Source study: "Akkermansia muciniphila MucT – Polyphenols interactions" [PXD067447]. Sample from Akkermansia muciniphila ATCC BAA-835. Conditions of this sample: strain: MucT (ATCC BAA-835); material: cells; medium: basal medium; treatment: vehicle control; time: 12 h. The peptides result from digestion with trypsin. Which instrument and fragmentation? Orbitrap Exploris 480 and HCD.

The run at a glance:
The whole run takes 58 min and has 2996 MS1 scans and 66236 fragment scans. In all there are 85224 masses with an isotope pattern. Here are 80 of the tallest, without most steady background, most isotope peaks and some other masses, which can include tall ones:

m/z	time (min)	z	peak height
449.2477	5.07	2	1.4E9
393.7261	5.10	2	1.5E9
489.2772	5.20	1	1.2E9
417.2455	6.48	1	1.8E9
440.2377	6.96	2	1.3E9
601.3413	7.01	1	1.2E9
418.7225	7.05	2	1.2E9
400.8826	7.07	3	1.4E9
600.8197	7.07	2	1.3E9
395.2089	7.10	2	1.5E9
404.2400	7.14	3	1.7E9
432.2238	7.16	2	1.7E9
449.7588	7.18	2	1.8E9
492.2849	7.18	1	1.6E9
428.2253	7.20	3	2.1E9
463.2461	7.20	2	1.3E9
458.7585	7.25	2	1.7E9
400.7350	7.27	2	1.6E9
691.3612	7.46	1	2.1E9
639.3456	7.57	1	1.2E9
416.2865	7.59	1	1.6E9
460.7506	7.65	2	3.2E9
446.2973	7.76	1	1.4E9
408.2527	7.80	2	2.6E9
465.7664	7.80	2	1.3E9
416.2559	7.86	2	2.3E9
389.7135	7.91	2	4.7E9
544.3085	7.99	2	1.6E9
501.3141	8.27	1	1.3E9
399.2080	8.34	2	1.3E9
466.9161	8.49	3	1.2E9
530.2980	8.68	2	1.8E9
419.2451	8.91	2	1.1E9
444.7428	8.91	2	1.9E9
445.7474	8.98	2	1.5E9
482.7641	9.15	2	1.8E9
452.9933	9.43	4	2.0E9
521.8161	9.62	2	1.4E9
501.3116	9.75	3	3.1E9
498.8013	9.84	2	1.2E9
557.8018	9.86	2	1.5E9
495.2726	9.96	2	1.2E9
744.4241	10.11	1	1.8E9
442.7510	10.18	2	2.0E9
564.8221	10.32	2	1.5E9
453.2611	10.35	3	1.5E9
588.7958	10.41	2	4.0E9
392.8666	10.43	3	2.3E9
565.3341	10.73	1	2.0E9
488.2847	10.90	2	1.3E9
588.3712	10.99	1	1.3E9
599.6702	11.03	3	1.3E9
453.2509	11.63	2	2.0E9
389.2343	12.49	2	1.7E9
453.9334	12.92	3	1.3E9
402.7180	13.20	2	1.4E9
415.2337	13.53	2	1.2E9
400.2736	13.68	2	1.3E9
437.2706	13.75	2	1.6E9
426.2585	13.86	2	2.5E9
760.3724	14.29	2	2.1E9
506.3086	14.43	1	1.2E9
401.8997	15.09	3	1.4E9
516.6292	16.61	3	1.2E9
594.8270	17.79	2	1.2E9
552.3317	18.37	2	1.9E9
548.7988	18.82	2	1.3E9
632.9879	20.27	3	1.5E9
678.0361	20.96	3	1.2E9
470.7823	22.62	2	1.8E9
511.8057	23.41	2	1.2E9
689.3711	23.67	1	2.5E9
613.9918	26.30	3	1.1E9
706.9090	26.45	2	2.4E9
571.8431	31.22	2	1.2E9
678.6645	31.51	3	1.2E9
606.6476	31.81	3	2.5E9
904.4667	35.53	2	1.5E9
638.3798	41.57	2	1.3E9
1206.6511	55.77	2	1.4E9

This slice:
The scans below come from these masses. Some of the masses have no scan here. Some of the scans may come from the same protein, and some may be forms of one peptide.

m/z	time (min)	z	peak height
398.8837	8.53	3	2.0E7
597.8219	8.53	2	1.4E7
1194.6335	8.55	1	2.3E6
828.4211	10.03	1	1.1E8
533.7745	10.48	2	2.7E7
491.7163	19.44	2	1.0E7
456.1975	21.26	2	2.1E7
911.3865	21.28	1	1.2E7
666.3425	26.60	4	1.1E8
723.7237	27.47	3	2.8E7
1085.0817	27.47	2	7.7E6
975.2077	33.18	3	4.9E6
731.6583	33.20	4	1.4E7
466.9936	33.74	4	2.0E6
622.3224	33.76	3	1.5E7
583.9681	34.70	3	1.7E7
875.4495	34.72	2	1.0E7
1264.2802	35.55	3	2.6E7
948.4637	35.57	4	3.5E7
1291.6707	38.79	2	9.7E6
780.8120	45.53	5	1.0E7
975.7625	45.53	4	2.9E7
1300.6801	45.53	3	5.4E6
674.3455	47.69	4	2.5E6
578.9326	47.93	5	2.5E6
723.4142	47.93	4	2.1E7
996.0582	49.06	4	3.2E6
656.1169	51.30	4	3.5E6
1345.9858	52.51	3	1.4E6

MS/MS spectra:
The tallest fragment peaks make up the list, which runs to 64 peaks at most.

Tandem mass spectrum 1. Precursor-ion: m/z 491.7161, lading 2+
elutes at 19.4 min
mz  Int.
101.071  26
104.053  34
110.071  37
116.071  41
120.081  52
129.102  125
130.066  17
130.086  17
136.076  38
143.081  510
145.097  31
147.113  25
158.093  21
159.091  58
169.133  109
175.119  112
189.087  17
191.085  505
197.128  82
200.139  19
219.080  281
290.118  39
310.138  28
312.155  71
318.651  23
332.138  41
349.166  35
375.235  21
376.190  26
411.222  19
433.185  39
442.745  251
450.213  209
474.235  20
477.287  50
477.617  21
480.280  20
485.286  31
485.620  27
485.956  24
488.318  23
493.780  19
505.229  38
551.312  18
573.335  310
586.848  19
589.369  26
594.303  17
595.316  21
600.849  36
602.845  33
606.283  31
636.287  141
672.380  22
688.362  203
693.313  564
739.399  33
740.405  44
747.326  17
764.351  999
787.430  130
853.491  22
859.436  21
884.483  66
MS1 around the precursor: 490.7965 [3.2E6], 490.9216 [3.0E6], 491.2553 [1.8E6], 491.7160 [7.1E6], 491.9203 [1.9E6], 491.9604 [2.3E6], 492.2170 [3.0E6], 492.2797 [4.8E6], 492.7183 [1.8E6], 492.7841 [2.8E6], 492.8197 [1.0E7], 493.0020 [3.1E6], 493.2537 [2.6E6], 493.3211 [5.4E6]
What each peak is:
ion	m/z
y(1)+ +R	175.119
y(2)+ +C(pam)	349.166
y(3)+ +T	450.213
y(4)+ +W	636.287
y(4)++	318.651
y(5)+ +G	693.313
y(6)+ +A	764.351
b(2)+ +SM	219.080
b(3)+ +A	290.118
y(1)-NH3+	158.093
y(2)-NH3+	332.138
y(3)-NH3+	433.185
y(4)-NH3++	310.138
y(6)-NH3+	747.326
a(2)+	191.085
imm(M)	104.053
imm(W)	159.091
Top candidate: SMAGWTC(pam)R (90%)

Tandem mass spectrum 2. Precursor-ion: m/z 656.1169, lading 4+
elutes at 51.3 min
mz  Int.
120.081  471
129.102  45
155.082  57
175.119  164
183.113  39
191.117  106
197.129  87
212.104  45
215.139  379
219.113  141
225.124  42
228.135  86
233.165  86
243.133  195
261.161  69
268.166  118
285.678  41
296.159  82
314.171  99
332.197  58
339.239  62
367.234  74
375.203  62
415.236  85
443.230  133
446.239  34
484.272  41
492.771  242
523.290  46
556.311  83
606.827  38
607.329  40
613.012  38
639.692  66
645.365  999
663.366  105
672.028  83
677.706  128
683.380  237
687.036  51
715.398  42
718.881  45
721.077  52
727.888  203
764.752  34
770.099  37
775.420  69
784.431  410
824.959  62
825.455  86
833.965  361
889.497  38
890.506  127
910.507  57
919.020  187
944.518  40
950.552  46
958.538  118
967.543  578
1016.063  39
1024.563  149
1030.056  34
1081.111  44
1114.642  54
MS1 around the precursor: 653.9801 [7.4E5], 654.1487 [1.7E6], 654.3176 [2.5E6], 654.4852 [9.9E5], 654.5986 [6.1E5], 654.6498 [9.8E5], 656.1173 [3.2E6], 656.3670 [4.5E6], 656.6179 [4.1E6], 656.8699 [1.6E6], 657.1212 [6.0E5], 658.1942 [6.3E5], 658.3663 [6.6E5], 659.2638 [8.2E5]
What each peak is:
ion	m/z
y(1)+ +R	175.119
y(5)++	285.678
y(8)++ +ERE	492.771
y(10)++ +ID	606.827
y(11)++ +L	663.366
y(12)++ +E	727.888
y(13)++ +I	784.431
y(13)+++	523.290
y(14)++ +V	833.965
y(14)+++	556.311
y(15)++ +L	890.506
y(16)++ +G	919.020
y(16)+++	613.012
y(17)++ +P	967.543
y(17)+++	645.365
y(18)++ +N	1024.563
y(18)+++	683.380
y(19)++ +L	1081.111
y(19)+++	721.077
y(20)+++ +F	770.099
b(2)+ +EL	243.133
b(3)+ +A	314.171
y(12)-H2O++	718.881
y(13)-H2O++	775.420
y(14)-H2O++	824.959
y(14)-NH3++	825.455
y(16)-NH3++	910.507
y(17)-H2O++	958.538
y(18)-NH3++	1016.063
b(2)-H2O+	225.124
b(3)-H2O+	296.159
b(4)-H2O+	443.230
a(2)+	215.139
int. PG	155.082
int. AF-CO	191.117
int. NP	212.104
int. AF	219.113
int. LN	228.135
int. FL-CO	233.165
int. FL	261.161
int. PGL	268.166
int. LAF	332.197
int. PGLV	367.234
int. FLN	375.203
int. AFLN	446.239
imm(F)	120.081
y(10)++ 13C	607.329
Top candidate: ELAFLNPGLVIELIDEREAPARR (99%)

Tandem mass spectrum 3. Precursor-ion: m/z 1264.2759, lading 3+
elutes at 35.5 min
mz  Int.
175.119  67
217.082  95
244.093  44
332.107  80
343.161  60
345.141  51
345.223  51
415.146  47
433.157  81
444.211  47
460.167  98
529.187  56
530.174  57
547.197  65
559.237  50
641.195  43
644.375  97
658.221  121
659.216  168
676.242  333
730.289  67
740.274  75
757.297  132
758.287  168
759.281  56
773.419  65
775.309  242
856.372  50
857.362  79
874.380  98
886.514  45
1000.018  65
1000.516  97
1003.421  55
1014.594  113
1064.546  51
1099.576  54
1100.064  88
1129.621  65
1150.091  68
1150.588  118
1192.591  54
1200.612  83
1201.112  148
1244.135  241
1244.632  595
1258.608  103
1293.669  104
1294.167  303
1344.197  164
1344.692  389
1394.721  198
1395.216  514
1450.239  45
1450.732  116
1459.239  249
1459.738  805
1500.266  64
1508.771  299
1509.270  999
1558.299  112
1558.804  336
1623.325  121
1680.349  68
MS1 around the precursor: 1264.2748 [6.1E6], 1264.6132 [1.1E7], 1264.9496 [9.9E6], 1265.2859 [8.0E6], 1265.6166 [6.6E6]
What each peak is:
ion	m/z
y(1)+ +R	175.119
y(3)+ +AV	345.223
y(6)+ +GLE	644.375
y(7)+ +E	773.419
y(8)+ +L	886.514
y(9)+ +K	1014.594
y(10)+ +D	1129.621
y(18)++	1000.018
y(20)++ +AQ	1099.576
y(21)++ +T	1150.091
y(22)++ +T	1200.612
y(23)++ +S	1244.135
y(24)++ +V	1293.669
y(25)++ +T	1344.197
y(26)++ +T	1394.721
y(27)++ +E	1459.239
y(28)++ +V	1508.771
y(29)++ +V	1558.299
b(2)+ +SE	217.082
b(3)+ +D	332.107
b(4)+ +T	433.157
b(5)+ +N	547.197
b(6)+ +E	676.242
b(7)+ +V	775.309
b(8)+ +V	874.380
b(9)+ +E	1003.421
y(27)-H2O++	1450.239
y(27)-NH3++	1450.732
y(28)-NH3++	1500.266
b(4)-H2O+	415.146
b(5)-H2O+	529.187
b(5)-NH3+	530.174
b(6)-H2O+	658.221
b(6)-NH3+	659.216
b(7)-H2O+	757.297
b(7)-NH3+	758.287
b(8)-H2O+	856.372
b(8)-NH3+	857.362
parent-NH3+++	1258.608
int. NE	244.093
int. NEV	343.161
int. TNE	345.141
int. TNEV	444.211
int. EDTN	460.167
y(18)++ 13C	1000.516
y(21)++ 13C	1150.588
y(22)++ 13C	1201.112
y(23)++ 13C	1244.632
y(24)++ 13C	1294.167
y(25)++ 13C	1344.692
y(26)++ 13C	1395.216
y(27)++ 13C	1459.738
y(28)++ 13C	1509.270
y(29)++ 13C	1558.804
Top candidate: SEDTNEVVETTVSTTAQHEYGAAQIDKLEGLEAVR (99%)

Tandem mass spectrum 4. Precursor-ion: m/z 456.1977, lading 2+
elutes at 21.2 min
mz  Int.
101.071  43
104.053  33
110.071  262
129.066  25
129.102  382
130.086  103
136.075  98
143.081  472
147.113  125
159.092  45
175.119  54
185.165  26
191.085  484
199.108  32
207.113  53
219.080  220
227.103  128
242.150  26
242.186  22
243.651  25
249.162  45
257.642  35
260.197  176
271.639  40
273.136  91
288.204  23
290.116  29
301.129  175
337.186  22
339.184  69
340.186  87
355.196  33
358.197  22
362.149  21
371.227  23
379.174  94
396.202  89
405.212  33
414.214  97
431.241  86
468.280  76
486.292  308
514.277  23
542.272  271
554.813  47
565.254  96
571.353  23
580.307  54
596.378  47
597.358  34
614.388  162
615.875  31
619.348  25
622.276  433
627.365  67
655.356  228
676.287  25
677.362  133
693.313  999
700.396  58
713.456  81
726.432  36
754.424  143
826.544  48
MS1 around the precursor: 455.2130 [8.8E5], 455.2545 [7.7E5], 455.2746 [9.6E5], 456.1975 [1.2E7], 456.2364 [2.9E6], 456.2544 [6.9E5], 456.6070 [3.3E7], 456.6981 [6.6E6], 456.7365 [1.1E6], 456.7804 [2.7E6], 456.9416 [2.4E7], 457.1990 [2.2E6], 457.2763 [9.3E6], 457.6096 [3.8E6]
Compared with scan 1, this peptide measures about 71.04 Da lighter. Shared peaks include that scan's b(2)+, b(3)+ and y(1)+. Shifted by that mass: scan 1's y(3)+ to 379.174, y(4)+ to 565.254, y(5)+ to 622.276, y(6)+ to 693.313.
What each peak is:
ion	m/z
y(1)+ +R	175.119
y(3)+ +TC	379.174
y(4)+ +W	565.254
y(5)+ +G	622.276
y(6)+ +A	693.313
b(2)+ +SM	219.080
b(3)+ +A	290.116
y(3)-NH3+	362.149
y(6)-NH3+	676.287
a(2)+	191.085
imm(M)	104.053
imm(W)	159.092
Top candidate: SMAGWTCR (99%)
Probably mixed in: HYLQLVKPELK/3 at m/z 456.61, with y(1)+ 147.113, y(2)+ 260.197, b(2)+ 301.129, b(3)+ 414.214, y(4)+ 486.292, b(4)+ 542.272, y(5)+ 614.388, b(5)+ 655.356, y(6)+ 713.456, b(6)+ 754.424, y(7)+ 826.544

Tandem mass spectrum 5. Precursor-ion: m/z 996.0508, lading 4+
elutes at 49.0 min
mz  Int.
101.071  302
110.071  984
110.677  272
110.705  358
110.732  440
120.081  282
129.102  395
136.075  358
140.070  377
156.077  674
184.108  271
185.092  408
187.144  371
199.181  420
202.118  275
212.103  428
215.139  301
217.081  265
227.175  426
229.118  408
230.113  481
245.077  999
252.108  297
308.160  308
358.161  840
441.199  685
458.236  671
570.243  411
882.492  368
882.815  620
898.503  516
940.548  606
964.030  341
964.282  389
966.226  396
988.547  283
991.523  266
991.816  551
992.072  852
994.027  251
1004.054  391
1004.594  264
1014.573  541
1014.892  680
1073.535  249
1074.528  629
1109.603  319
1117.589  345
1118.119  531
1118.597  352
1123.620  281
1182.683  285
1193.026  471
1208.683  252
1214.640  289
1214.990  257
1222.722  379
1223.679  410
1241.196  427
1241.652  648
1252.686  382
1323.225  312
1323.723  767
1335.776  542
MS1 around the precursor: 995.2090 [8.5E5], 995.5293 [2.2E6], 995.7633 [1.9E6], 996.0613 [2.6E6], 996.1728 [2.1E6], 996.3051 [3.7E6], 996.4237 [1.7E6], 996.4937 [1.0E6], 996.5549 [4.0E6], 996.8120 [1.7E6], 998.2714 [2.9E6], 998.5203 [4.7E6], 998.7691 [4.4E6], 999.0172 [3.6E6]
What each peak is: -
Top candidate: unassigned

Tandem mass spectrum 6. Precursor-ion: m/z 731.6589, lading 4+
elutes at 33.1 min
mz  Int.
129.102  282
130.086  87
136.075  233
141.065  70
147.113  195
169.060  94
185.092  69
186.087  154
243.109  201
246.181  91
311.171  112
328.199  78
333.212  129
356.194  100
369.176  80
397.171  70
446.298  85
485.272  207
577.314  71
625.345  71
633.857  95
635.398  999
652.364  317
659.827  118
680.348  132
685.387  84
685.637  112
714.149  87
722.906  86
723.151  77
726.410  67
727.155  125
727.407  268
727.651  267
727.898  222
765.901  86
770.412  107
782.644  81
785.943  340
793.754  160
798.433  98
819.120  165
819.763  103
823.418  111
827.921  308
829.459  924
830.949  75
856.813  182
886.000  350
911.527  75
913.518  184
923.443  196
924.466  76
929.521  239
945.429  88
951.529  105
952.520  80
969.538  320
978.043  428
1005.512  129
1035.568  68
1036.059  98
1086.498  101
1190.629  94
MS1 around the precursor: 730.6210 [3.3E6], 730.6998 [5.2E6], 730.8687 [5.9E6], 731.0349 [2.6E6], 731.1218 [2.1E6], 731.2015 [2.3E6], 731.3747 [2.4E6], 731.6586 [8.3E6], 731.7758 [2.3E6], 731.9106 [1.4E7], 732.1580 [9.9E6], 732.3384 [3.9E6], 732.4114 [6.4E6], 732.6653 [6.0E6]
What each peak is:
ion	m/z
y(1)+ +K	147.113
y(2)+ +V	246.181
y(3)+ +S	333.212
y(4)+ +I	446.298
y(12)++	635.398
y(15)++ +GED	785.943
y(16)++ +S	829.459
y(17)++ +L	886.000
y(18)++ +S	929.521
y(19)++ +P	978.043
y(19)+++	652.364
y(23)+++	819.120
y(24)+++ +L	856.813
y(26)+++ +GL	913.518
y(26)++++	685.387
y(27)+++ +N	951.529
b(2)+ +AN	186.087
b(3)+ +G	243.109
b(4)+ +L	356.194
b(7)+ +LKE	726.410
b(9)+ +KD	969.538
b(9)++	485.272
b(11)++ +PS	577.314
b(12)++ +L	633.857
b(16)++	827.921
b(19)+++ +VRE	680.348
b(23)+++	793.754
y(1)-H2O+	129.102
y(1)-NH3+	130.086
b(2)-NH3+	169.060
b(12)-NH3++	625.345
a(4)+	328.199
parent-H2O++++	727.155
parent-NH3++++	727.407
int. PS	185.092
y(26)++++ 13C	685.637
parent-NH3++++ 13C	727.651
parent-NH3++++ 13C2	727.898
Top candidate: ANGLLKEKDPSLSGEDVREGLVAVISVK (99%)

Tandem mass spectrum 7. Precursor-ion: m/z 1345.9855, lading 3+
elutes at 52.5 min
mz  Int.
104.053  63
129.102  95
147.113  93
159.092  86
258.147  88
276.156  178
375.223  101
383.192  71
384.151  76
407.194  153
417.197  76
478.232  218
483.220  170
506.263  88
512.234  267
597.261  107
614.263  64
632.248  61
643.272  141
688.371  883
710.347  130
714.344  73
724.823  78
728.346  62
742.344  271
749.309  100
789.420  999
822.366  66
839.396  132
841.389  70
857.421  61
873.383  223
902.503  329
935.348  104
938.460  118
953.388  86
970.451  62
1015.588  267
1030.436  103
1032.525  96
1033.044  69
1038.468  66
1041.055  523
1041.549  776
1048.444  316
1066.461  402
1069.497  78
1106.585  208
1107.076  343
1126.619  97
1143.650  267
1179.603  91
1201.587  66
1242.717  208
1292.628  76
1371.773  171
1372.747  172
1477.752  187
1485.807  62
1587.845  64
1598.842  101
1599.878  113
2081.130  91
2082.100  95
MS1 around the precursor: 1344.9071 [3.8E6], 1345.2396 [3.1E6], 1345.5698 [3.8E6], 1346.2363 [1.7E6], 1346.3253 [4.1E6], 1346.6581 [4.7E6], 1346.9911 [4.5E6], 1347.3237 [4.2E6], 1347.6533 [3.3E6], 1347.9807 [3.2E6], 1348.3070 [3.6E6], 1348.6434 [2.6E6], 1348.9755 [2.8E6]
What each peak is: -
Top candidate: no confident match

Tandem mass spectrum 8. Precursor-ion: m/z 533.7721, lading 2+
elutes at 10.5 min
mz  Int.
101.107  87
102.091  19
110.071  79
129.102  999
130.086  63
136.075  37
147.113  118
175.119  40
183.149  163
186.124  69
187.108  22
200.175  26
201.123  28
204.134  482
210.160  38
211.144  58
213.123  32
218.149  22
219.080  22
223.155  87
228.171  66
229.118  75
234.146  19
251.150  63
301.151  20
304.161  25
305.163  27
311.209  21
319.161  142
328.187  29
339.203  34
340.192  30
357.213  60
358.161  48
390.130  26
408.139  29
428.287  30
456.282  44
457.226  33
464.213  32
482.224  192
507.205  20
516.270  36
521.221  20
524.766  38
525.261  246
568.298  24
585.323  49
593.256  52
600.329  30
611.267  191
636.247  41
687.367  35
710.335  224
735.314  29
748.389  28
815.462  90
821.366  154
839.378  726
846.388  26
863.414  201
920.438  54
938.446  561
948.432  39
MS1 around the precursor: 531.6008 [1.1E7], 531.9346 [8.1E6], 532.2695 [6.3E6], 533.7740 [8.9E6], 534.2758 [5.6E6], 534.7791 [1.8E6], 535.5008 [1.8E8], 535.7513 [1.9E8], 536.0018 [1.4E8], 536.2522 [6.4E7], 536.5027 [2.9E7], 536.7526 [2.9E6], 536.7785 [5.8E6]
What each peak is:
ion	m/z
y(1)+ +K	147.113
y(2)+ +G	204.134
y(3)+ +D	319.161
y(4)+ +Y	482.224
y(5)+ +E	611.267
y(6)+ +V	710.335
y(7)+ +E	839.378
y(8)+ +V	938.446
b(2)+ +KV	228.171
b(3)+ +E	357.213
b(4)+ +V	456.282
b(5)+ +E	585.323
b(6)+ +Y	748.389
b(7)+ +D	863.414
b(8)+ +G	920.438
y(1)-H2O+	129.102
y(1)-NH3+	130.086
y(2)-H2O+	186.124
y(2)-NH3+	187.108
y(3)-H2O+	301.151
y(4)-H2O+	464.213
y(5)-H2O+	593.256
y(7)-H2O+	821.366
b(2)-H2O+	210.160
b(2)-NH3+	211.144
b(3)-H2O+	339.203
b(5)-NH3+	568.298
b(7)-NH3+	846.388
a(1)+	101.107
a(2)+	200.175
a(4)+	428.287
parent-H2O++	524.766
parent-NH3++	525.261
int. VE-CO	201.123
int. VE	229.118
int. VEV	328.187
int. EVE	358.161
int. EYD-H2O	390.130
int. EYD	408.139
int. VEVE	457.226
int. VEYD	507.205
int. EVEY	521.221
imm(Y)	136.075
Top candidate: KVEVEYDGK (90%)

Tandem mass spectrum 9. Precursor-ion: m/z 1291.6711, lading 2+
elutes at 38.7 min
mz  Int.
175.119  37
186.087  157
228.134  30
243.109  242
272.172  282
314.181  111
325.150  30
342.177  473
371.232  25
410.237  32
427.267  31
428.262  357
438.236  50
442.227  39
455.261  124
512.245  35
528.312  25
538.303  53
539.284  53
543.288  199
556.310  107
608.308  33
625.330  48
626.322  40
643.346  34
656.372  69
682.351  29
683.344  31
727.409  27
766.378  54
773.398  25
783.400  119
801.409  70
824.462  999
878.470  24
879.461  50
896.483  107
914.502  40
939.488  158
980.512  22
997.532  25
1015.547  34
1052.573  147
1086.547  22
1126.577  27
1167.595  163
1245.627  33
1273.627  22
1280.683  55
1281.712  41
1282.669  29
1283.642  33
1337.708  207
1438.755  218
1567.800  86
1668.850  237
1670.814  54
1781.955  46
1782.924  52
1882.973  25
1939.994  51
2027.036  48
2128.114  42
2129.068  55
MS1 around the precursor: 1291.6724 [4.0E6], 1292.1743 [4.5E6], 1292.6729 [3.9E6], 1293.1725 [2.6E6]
What each peak is:
ion	m/z
y(1)+ +R	175.119
y(2)+ +P	272.172
y(4)+ +GV	428.262
y(5)+ +D	543.288
y(6)+ +I	656.372
y(7)+ +A	727.409
y(8)+ +P	824.462
y(9)+ +D	939.488
y(10)+ +L	1052.573
y(11)+ +D	1167.595
y(12)+ +L	1280.683
y(13)+ +G	1337.708
y(14)+ +T	1438.755
y(15)+ +E	1567.800
y(16)+ +T	1668.850
y(18)+ +TI	1882.973
y(19)+ +G	1939.994
y(20)+ +S	2027.036
b(2)+ +NA	186.087
b(3)+ +G	243.109
b(4)+ +V	342.177
b(5)+ +I	455.261
b(6)+ +T	556.310
b(7)+ +S	643.346
b(9)+ +GT	801.409
b(10)+ +I	914.502
b(11)+ +T	1015.547
b(13)+ +ET	1245.627
b(4)-NH3+	325.150
b(5)-NH3+	438.236
b(6)-H2O+	538.303
b(6)-NH3+	539.284
b(7)-H2O+	625.330
b(8)-H2O+	682.351
b(9)-H2O+	783.400
b(10)-H2O+	896.483
b(11)-H2O+	997.532
b(12)-H2O+	1126.577
a(4)+	314.181
a(5)+	427.267
a(6)+	528.312
parent-H2O++	1282.669
int. AGV	228.134
Top candidate: NAGVITSGTITETGLDLDPAIDGVPR (99%)

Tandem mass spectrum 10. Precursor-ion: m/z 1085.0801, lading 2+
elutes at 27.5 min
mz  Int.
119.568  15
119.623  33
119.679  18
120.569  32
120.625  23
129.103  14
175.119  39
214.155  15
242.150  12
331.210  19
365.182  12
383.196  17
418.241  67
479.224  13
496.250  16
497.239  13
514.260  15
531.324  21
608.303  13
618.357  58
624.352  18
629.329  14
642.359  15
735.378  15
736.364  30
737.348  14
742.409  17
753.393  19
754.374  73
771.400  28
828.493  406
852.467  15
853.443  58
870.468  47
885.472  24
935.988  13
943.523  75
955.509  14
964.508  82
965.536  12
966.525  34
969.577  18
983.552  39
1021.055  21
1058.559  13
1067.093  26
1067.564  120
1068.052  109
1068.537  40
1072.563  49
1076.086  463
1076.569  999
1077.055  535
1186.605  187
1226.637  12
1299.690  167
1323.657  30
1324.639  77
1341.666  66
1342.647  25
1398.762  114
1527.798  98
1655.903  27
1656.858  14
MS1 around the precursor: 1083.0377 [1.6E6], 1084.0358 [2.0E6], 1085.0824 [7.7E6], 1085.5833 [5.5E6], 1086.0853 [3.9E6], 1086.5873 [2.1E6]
What each peak is:
ion	m/z
y(1)+ +R	175.119
y(3)+ +GV	331.210
y(4)+ +S	418.241
y(5)+ +I	531.324
y(6)+ +S	618.357
y(8)+ +PI	828.493
y(9)+ +D	943.523
y(10)+ +E	1072.563
y(11)+ +N	1186.605
y(12)+ +I	1299.690
y(13)+ +V	1398.762
y(14)+ +E	1527.798
y(15)+ +K	1655.903
y(16)++ +N	885.472
y(17)++ +T	935.988
y(18)++ +G	964.508
y(19)++ +L	1021.055
b(2)+ +QL	242.150
b(5)+ +GTN	514.260
b(6)+ +K	642.359
b(7)+ +E	771.400
b(8)+ +V	870.468
b(9)+ +I	983.552
b(11)+ +NE	1226.637
b(12)+ +D	1341.666
y(18)-H2O++	955.509
b(4)-NH3+	383.196
b(5)-H2O+	496.250
b(5)-NH3+	497.239
b(6)-H2O+	624.352
b(7)-H2O+	753.393
b(7)-NH3+	754.374
b(8)-NH3+	853.443
b(9)-H2O+	965.536
b(9)-NH3+	966.525
b(12)-H2O+	1323.657
b(12)-NH3+	1324.639
a(2)+	214.155
parent-NH3++	1076.569
Top candidate: QLGTNKEVINEDPISISGVR (99%)

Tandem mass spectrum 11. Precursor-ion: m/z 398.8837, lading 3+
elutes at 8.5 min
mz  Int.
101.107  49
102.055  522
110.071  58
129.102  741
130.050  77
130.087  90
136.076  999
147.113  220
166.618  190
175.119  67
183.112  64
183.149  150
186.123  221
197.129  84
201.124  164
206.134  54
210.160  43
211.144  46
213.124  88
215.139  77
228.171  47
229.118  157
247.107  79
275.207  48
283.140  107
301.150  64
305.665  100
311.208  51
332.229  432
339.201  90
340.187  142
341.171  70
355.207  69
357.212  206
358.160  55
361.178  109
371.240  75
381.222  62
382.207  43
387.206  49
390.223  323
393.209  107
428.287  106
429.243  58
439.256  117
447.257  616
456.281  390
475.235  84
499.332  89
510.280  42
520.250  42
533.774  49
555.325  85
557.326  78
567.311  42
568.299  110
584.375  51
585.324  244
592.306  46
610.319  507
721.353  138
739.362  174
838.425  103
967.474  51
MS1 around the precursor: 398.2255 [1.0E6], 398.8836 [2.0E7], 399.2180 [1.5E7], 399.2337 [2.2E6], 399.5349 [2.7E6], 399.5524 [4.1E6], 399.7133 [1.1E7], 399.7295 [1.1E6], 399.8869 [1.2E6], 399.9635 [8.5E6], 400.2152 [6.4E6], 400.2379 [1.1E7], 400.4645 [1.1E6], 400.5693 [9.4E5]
Compared with scan 8, the neutral mass is about 128.10 Da heavier. Shared peaks include scan 8's b(2)+, b(3)+, b(4)+, b(5)+ and y(1)+. Moved by the same mass: scan 8's y(2)+ to 332.229 (y(3)+ here), y(3)+ to 447.257 (y(4)+ here), y(4)+ to 610.319 (y(5)+ here), y(5)+ to 739.362 (y(6)+ here), y(6)+ to 838.425 (y(7)+ here).
What each peak is:
ion	m/z
y(1)+ +K	147.113
y(2)+ +K	275.207
y(3)+ +G	332.229
y(3)++	166.618
y(4)+ +D	447.257
y(5)+ +Y	610.319
y(5)++	305.665
y(6)+ +E	739.362
y(7)+ +V	838.425
y(8)+ +E	967.474
y(9)++ +V	533.774
b(2)+ +KV	228.171
b(3)+ +E	357.212
b(4)+ +V	456.281
b(5)+ +E	585.324
y(1)-H2O+	129.102
y(1)-NH3+	130.087
y(4)-H2O+	429.243
y(5)-H2O+	592.306
y(6)-H2O+	721.353
y(6)-H2O++	361.178
y(8)-H2O++	475.235
b(2)-H2O+	210.160
b(2)-NH3+	211.144
b(3)-H2O+	339.201
b(3)-NH3+	340.187
b(4)-NH3+	439.256
b(5)-H2O+	567.311
b(5)-NH3+	568.299
a(1)+	101.107
a(4)+	428.287
a(5)+	557.326
parent-NH3+++	393.209
int. GK	186.123
int. VE-CO	201.124
int. VE	229.118
int. DGK	301.150
int. EVE	358.160
imm(E)	102.055
imm(Y)	136.076
Top candidate: KVEVEYDGKK (99%)

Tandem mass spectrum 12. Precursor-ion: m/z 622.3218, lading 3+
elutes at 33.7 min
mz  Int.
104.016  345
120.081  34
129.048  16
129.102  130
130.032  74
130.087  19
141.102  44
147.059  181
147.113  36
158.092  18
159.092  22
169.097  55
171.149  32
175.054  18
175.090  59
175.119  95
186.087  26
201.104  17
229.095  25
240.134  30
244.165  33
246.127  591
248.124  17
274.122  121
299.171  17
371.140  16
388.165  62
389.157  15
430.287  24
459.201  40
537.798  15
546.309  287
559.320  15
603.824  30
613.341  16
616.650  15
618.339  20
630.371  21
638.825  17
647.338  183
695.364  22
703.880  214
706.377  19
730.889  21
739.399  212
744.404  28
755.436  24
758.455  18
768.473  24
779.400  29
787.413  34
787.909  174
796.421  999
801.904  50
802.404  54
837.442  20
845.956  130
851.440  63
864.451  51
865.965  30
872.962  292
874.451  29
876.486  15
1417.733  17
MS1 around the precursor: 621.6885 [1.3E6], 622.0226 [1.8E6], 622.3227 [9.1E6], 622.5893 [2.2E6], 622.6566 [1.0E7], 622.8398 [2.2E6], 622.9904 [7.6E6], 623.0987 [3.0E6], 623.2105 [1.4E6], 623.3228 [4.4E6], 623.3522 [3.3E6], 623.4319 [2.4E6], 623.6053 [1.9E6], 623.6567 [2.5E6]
What each peak is:
ion	m/z
y(1)+ +R	175.119
y(3)+ +VR	430.287
y(5)+ +AE	630.371
y(8)++ +WFK	546.309
y(9)++ +D	603.824
y(10)++ +S	647.338
y(11)++ +L	703.880
y(12)++ +A	739.399
y(13)++ +N	796.421
y(14)++ +V	845.956
b(2)+ +C(pam)V	274.122
b(3)+ +N	388.165
b(4)+ +A	459.201
y(1)-NH3+	158.092
y(5)-NH3+	613.341
y(8)-NH3++	537.798
y(10)-NH3++	638.825
y(11)-NH3++	695.364
y(12)-NH3++	730.889
y(13)-H2O++	787.413
y(13)-NH3++	787.909
y(14)-NH3++	837.442
b(3)-NH3+	371.140
a(1)+	147.059
a(2)+	246.127
parent-NH3+++	616.650
int. NA	186.087
int. NAL	299.171
imm(F)	120.081
imm(W)	159.092
Top candidate: C(pam)VNALSDWFKAEVRR (90%)

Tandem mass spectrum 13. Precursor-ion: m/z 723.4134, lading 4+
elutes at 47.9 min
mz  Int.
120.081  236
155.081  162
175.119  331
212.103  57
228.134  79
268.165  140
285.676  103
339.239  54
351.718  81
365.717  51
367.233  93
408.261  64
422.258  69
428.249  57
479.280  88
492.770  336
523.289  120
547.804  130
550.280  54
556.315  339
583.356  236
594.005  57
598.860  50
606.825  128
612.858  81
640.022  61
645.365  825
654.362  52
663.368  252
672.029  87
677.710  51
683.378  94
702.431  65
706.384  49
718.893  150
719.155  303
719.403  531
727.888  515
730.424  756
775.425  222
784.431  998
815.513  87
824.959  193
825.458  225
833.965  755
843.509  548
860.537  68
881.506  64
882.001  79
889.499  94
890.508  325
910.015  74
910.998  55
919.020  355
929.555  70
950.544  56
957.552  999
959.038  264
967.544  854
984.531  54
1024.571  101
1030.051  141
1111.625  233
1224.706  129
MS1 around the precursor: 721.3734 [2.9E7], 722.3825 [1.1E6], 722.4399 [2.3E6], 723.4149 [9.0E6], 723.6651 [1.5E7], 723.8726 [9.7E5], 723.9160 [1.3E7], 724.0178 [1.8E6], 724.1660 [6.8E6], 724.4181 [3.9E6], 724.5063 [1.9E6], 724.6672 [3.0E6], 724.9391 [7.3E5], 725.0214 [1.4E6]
Relative to scan 2, the neutral mass is about 269.19 Da heavier. Recurring here: scan 2's y(13)+++, y(14)++, y(15)++, y(16)++, y(17)++, y(17)+++, y(18)++ and y(18)+++. Shifted by that mass: scan 2's b(3)+ to 583.356 (b(5)+ here).
What each peak is:
ion	m/z
y(1)+ +R	175.119
y(5)++	285.676
y(7)++ +RE	428.249
y(8)+ +E	984.531
y(8)++	492.770
y(9)++ +D	550.280
y(10)++ +I	606.825
y(11)++ +L	663.368
y(12)++ +E	727.888
y(13)++ +I	784.431
y(13)+++	523.289
y(14)++ +V	833.965
y(15)++ +L	890.508
y(15)+++	594.005
y(16)++ +G	919.020
y(17)++ +P	967.544
y(17)+++	645.365
y(18)++ +N	1024.571
y(18)+++	683.378
b(5)+	583.356
b(6)+ +F	730.424
b(6)++	365.717
b(7)+ +L	843.509
b(7)++	422.258
b(8)+ +N	957.552
b(8)++	479.280
b(10)+ +PG	1111.625
b(10)++	556.315
b(11)+ +L	1224.706
b(11)++	612.858
y(11)-H2O++	654.362
y(13)-H2O++	775.425
y(14)-H2O++	824.959
y(14)-NH3++	825.458
y(15)-H2O++	881.506
y(15)-NH3++	882.001
y(16)-H2O++	910.015
y(17)-NH3++	959.038
b(10)-NH3++	547.804
a(6)+	702.431
a(7)+	815.513
a(8)+	929.555
parent-NH3++++	719.155
int. PG	155.081
int. NP	212.103
int. LN	228.134
int. PGL	268.165
int. PGLV	367.233
imm(F)	120.081
parent-NH3++++ 13C	719.403
Top candidate: LRELAFLNPGLVIELIDEREAPARR (99%)

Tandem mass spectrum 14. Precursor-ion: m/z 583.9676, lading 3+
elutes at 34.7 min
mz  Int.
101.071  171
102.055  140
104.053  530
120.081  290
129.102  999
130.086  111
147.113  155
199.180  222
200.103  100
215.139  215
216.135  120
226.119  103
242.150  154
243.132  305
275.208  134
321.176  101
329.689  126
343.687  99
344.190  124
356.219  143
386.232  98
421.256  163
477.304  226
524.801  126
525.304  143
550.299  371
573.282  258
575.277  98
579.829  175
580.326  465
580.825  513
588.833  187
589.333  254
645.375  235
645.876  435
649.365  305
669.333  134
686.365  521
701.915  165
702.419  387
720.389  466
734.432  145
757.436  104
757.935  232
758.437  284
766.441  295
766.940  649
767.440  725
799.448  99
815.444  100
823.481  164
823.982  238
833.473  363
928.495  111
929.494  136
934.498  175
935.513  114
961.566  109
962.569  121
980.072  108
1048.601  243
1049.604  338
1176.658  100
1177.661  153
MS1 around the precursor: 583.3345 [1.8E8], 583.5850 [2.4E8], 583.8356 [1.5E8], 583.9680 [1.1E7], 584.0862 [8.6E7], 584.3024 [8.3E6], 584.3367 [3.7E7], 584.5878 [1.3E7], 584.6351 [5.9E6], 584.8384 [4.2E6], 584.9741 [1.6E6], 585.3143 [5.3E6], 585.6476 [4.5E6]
What each peak is:
ion	m/z
y(3)+ +FVR	421.256
y(4)+ +E	550.299
y(5)+ +V	649.365
y(8)+ +DGI	934.498
a(1)+	102.055
imm(F)	120.081
Top candidate: ETFFYKDGIVEFVR (90%)
Probably mixed in: MNKAQLIELIQSKLGADTTKK/4 at m/z 583.34, with y(1)+ 147.113, y(2)+ 275.208, y(4)+ 477.304, b(5)+ 573.282, b(6)+ 686.365, y(7)+ 720.389, b(7)+ 799.448, y(8)+ 833.473, b(8)+ 928.495, y(9)+ 961.566, y(10)+ 1048.601, y(11)+ 1176.658

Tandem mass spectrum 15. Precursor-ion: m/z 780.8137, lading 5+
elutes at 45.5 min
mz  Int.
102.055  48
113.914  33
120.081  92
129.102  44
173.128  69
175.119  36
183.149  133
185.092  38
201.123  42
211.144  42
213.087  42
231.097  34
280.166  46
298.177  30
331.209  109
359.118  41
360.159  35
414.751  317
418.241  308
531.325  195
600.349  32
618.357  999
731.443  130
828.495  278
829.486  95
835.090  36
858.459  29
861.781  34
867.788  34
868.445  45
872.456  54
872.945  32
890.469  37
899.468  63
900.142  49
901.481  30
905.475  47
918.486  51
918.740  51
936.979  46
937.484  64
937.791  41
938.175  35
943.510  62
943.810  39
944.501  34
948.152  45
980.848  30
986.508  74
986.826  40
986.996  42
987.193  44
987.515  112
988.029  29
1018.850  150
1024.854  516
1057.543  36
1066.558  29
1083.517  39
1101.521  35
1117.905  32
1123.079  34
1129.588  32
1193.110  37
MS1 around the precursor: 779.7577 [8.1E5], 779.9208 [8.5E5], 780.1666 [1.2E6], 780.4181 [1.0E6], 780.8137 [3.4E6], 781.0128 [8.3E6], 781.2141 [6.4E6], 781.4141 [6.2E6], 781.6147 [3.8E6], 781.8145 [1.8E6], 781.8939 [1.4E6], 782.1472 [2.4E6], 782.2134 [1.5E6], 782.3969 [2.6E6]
Against scan 10, the neutral mass is about 1730.89 Da heavier. Shared peaks include that scan's y(1)+, y(3)+, y(4)+, y(5)+, y(6)+ and y(8)+.
What each peak is:
ion	m/z
y(1)+ +R	175.119
y(3)+ +GV	331.209
y(4)+ +S	418.241
y(5)+ +I	531.325
y(6)+ +S	618.357
y(7)+ +I	731.443
y(8)+ +P	828.495
y(8)++	414.751
b(2)+ +ET	231.097
b(9)+	1101.521
b(19)++	1123.079
b(22)+++ +KEV	867.788
b(23)+++ +I	905.475
b(25)+++ +NE	986.508
b(26)+++ +D	1024.854
y(6)-H2O+	600.349
b(2)-H2O+	213.087
b(3)-H2O+	360.159
b(9)-H2O+	1083.517
b(18)-NH3++	1057.543
a(1)+	102.055
int. IS-CO	173.128
int. PI-CO	183.149
int. IS	201.123
int. PI	211.144
int. PIS-H2O	280.166
int. PIS	298.177
int. NED	359.118
imm(F)	120.081
Top candidate: ETFFYKDGIVEFVRQLGTNKEVINEDPISISGVR (90%)

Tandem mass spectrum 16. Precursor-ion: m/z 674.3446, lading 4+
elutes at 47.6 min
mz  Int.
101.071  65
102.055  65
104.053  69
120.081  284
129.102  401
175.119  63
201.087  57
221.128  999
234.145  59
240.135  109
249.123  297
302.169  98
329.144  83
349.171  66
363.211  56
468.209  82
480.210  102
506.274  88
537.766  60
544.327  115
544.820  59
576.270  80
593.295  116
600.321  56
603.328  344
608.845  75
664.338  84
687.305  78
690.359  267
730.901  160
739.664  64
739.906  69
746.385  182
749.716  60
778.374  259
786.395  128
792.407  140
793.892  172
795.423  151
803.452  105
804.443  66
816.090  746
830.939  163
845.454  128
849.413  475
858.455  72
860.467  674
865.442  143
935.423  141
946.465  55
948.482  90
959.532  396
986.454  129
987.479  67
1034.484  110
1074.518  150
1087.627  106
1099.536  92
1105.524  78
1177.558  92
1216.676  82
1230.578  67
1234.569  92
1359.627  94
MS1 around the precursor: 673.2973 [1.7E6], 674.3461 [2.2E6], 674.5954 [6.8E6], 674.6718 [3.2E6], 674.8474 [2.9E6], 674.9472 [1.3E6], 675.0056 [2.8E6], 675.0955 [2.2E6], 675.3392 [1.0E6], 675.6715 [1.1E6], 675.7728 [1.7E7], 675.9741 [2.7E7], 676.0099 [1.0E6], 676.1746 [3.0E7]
What each peak is:
ion	m/z
y(1)+ +R	175.119
y(4)+ +SLM	506.274
y(5)+ +P	603.328
y(5)++	302.169
y(6)+ +S	690.359
y(7)+ +L	803.452
y(8)+ +G	860.467
y(9)+ +V	959.532
y(10)+ +K	1087.627
y(10)+++	363.211
y(11)+ +E	1216.676
y(11)++	608.845
y(13)++ +LM	730.901
y(14)++ +E	795.423
y(15)++ +A	830.939
y(20)+++	749.716
y(21)+++ +Q	792.407
y(22)+++ +A	816.090
b(2)+ +TF	249.123
b(8)+	935.423
b(8)++	468.209
b(9)+ +V	1034.484
b(10)+ +A	1105.524
b(11)+ +E	1234.569
b(17)++	946.465
y(11)-NH3++	600.321
a(2)+	221.128
int. AE	201.087
imm(Q)	101.071
imm(E)	102.055
imm(M)	104.053
imm(F)	120.081
Top candidate: TFAQTRDDVAELMEKVGLSPSLMR (99%)
Probably mixed in: GDKFQGLVNDVANALMDSK/3 at m/z 674.67, with y(2)+ 234.145, y(3)+ 349.171, y(4)+ 480.210, y(5)+ 593.295, y(6)+ 664.338, b(7)+ 746.385, y(7)+ 778.374, b(8)+ 845.454, y(8)+ 849.413, y(9)+ 948.482, b(10)+ 1074.518, y(11)+ 1177.558

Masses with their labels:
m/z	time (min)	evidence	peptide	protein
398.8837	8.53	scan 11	KVEVEYDGKK	gyrB
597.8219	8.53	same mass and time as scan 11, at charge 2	KVEVEYDGKK	gyrB
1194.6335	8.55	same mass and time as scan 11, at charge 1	KVEVEYDGKK	gyrB
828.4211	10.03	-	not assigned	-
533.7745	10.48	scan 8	KVEVEYDGK	gyrB
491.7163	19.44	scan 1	SMAGWTC(pam)R	Lipoprotein (B2UMX4)
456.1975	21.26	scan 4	SMAGWTCR	Lipoprotein (B2UMX4)
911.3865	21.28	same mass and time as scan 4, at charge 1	SMAGWTCR	Lipoprotein (B2UMX4)
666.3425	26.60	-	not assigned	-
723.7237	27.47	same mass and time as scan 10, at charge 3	QLGTNKEVINEDPISISGVR	gyrB
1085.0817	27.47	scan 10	QLGTNKEVINEDPISISGVR	gyrB
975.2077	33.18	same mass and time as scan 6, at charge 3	ANGLLKEKDPSLSGEDVREGLVAVISVK	gyrB
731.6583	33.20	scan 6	ANGLLKEKDPSLSGEDVREGLVAVISVK	gyrB
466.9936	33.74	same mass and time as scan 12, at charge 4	C(pam)VNALSDWFKAEVRR	gyrB
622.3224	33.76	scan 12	C(pam)VNALSDWFKAEVRR	gyrB
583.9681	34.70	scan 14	ETFFYKDGIVEFVR	gyrB
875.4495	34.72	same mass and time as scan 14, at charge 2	ETFFYKDGIVEFVR	gyrB
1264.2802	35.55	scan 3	SEDTNEVVETTVSTTAQHEYGAAQIDKLEGLEAVR	gyrB
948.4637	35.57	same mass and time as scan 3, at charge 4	SEDTNEVVETTVSTTAQHEYGAAQIDKLEGLEAVR	gyrB
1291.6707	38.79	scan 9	NAGVITSGTITETGLDLDPAIDGVPR	Lipoprotein (B2UMX4)
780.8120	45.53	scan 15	ETFFYKDGIVEFVRQLGTNKEVINEDPISISGVR	gyrB
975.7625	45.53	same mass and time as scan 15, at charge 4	ETFFYKDGIVEFVRQLGTNKEVINEDPISISGVR	gyrB
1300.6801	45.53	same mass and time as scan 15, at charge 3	ETFFYKDGIVEFVRQLGTNKEVINEDPISISGVR	gyrB
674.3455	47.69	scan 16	TFAQTRDDVAELMEKVGLSPSLMR	ABC transporter related (B2UPX4)
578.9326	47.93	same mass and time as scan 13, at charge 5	LRELAFLNPGLVIELIDEREAPARR	gyrB
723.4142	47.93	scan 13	LRELAFLNPGLVIELIDEREAPARR	gyrB
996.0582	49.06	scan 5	not assigned	-
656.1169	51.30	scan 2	ELAFLNPGLVIELIDEREAPARR	gyrB
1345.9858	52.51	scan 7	not assigned	-

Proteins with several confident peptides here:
- Scans 1, 4 and 9: 2 peptides of Lipoprotein (Amuc_0341, B2UMX4). These scans cover residues 116-149 of its 153 residues.
- Scans 2, 3, 6, 8, 10, 11, 12, 13, 14 and 15: 10 peptides of DNA gyrase subunit B (gyrB, B2URM5). These scans cover residues 2-36, 137-151, 208-276 and 330-357 of its 852 residues.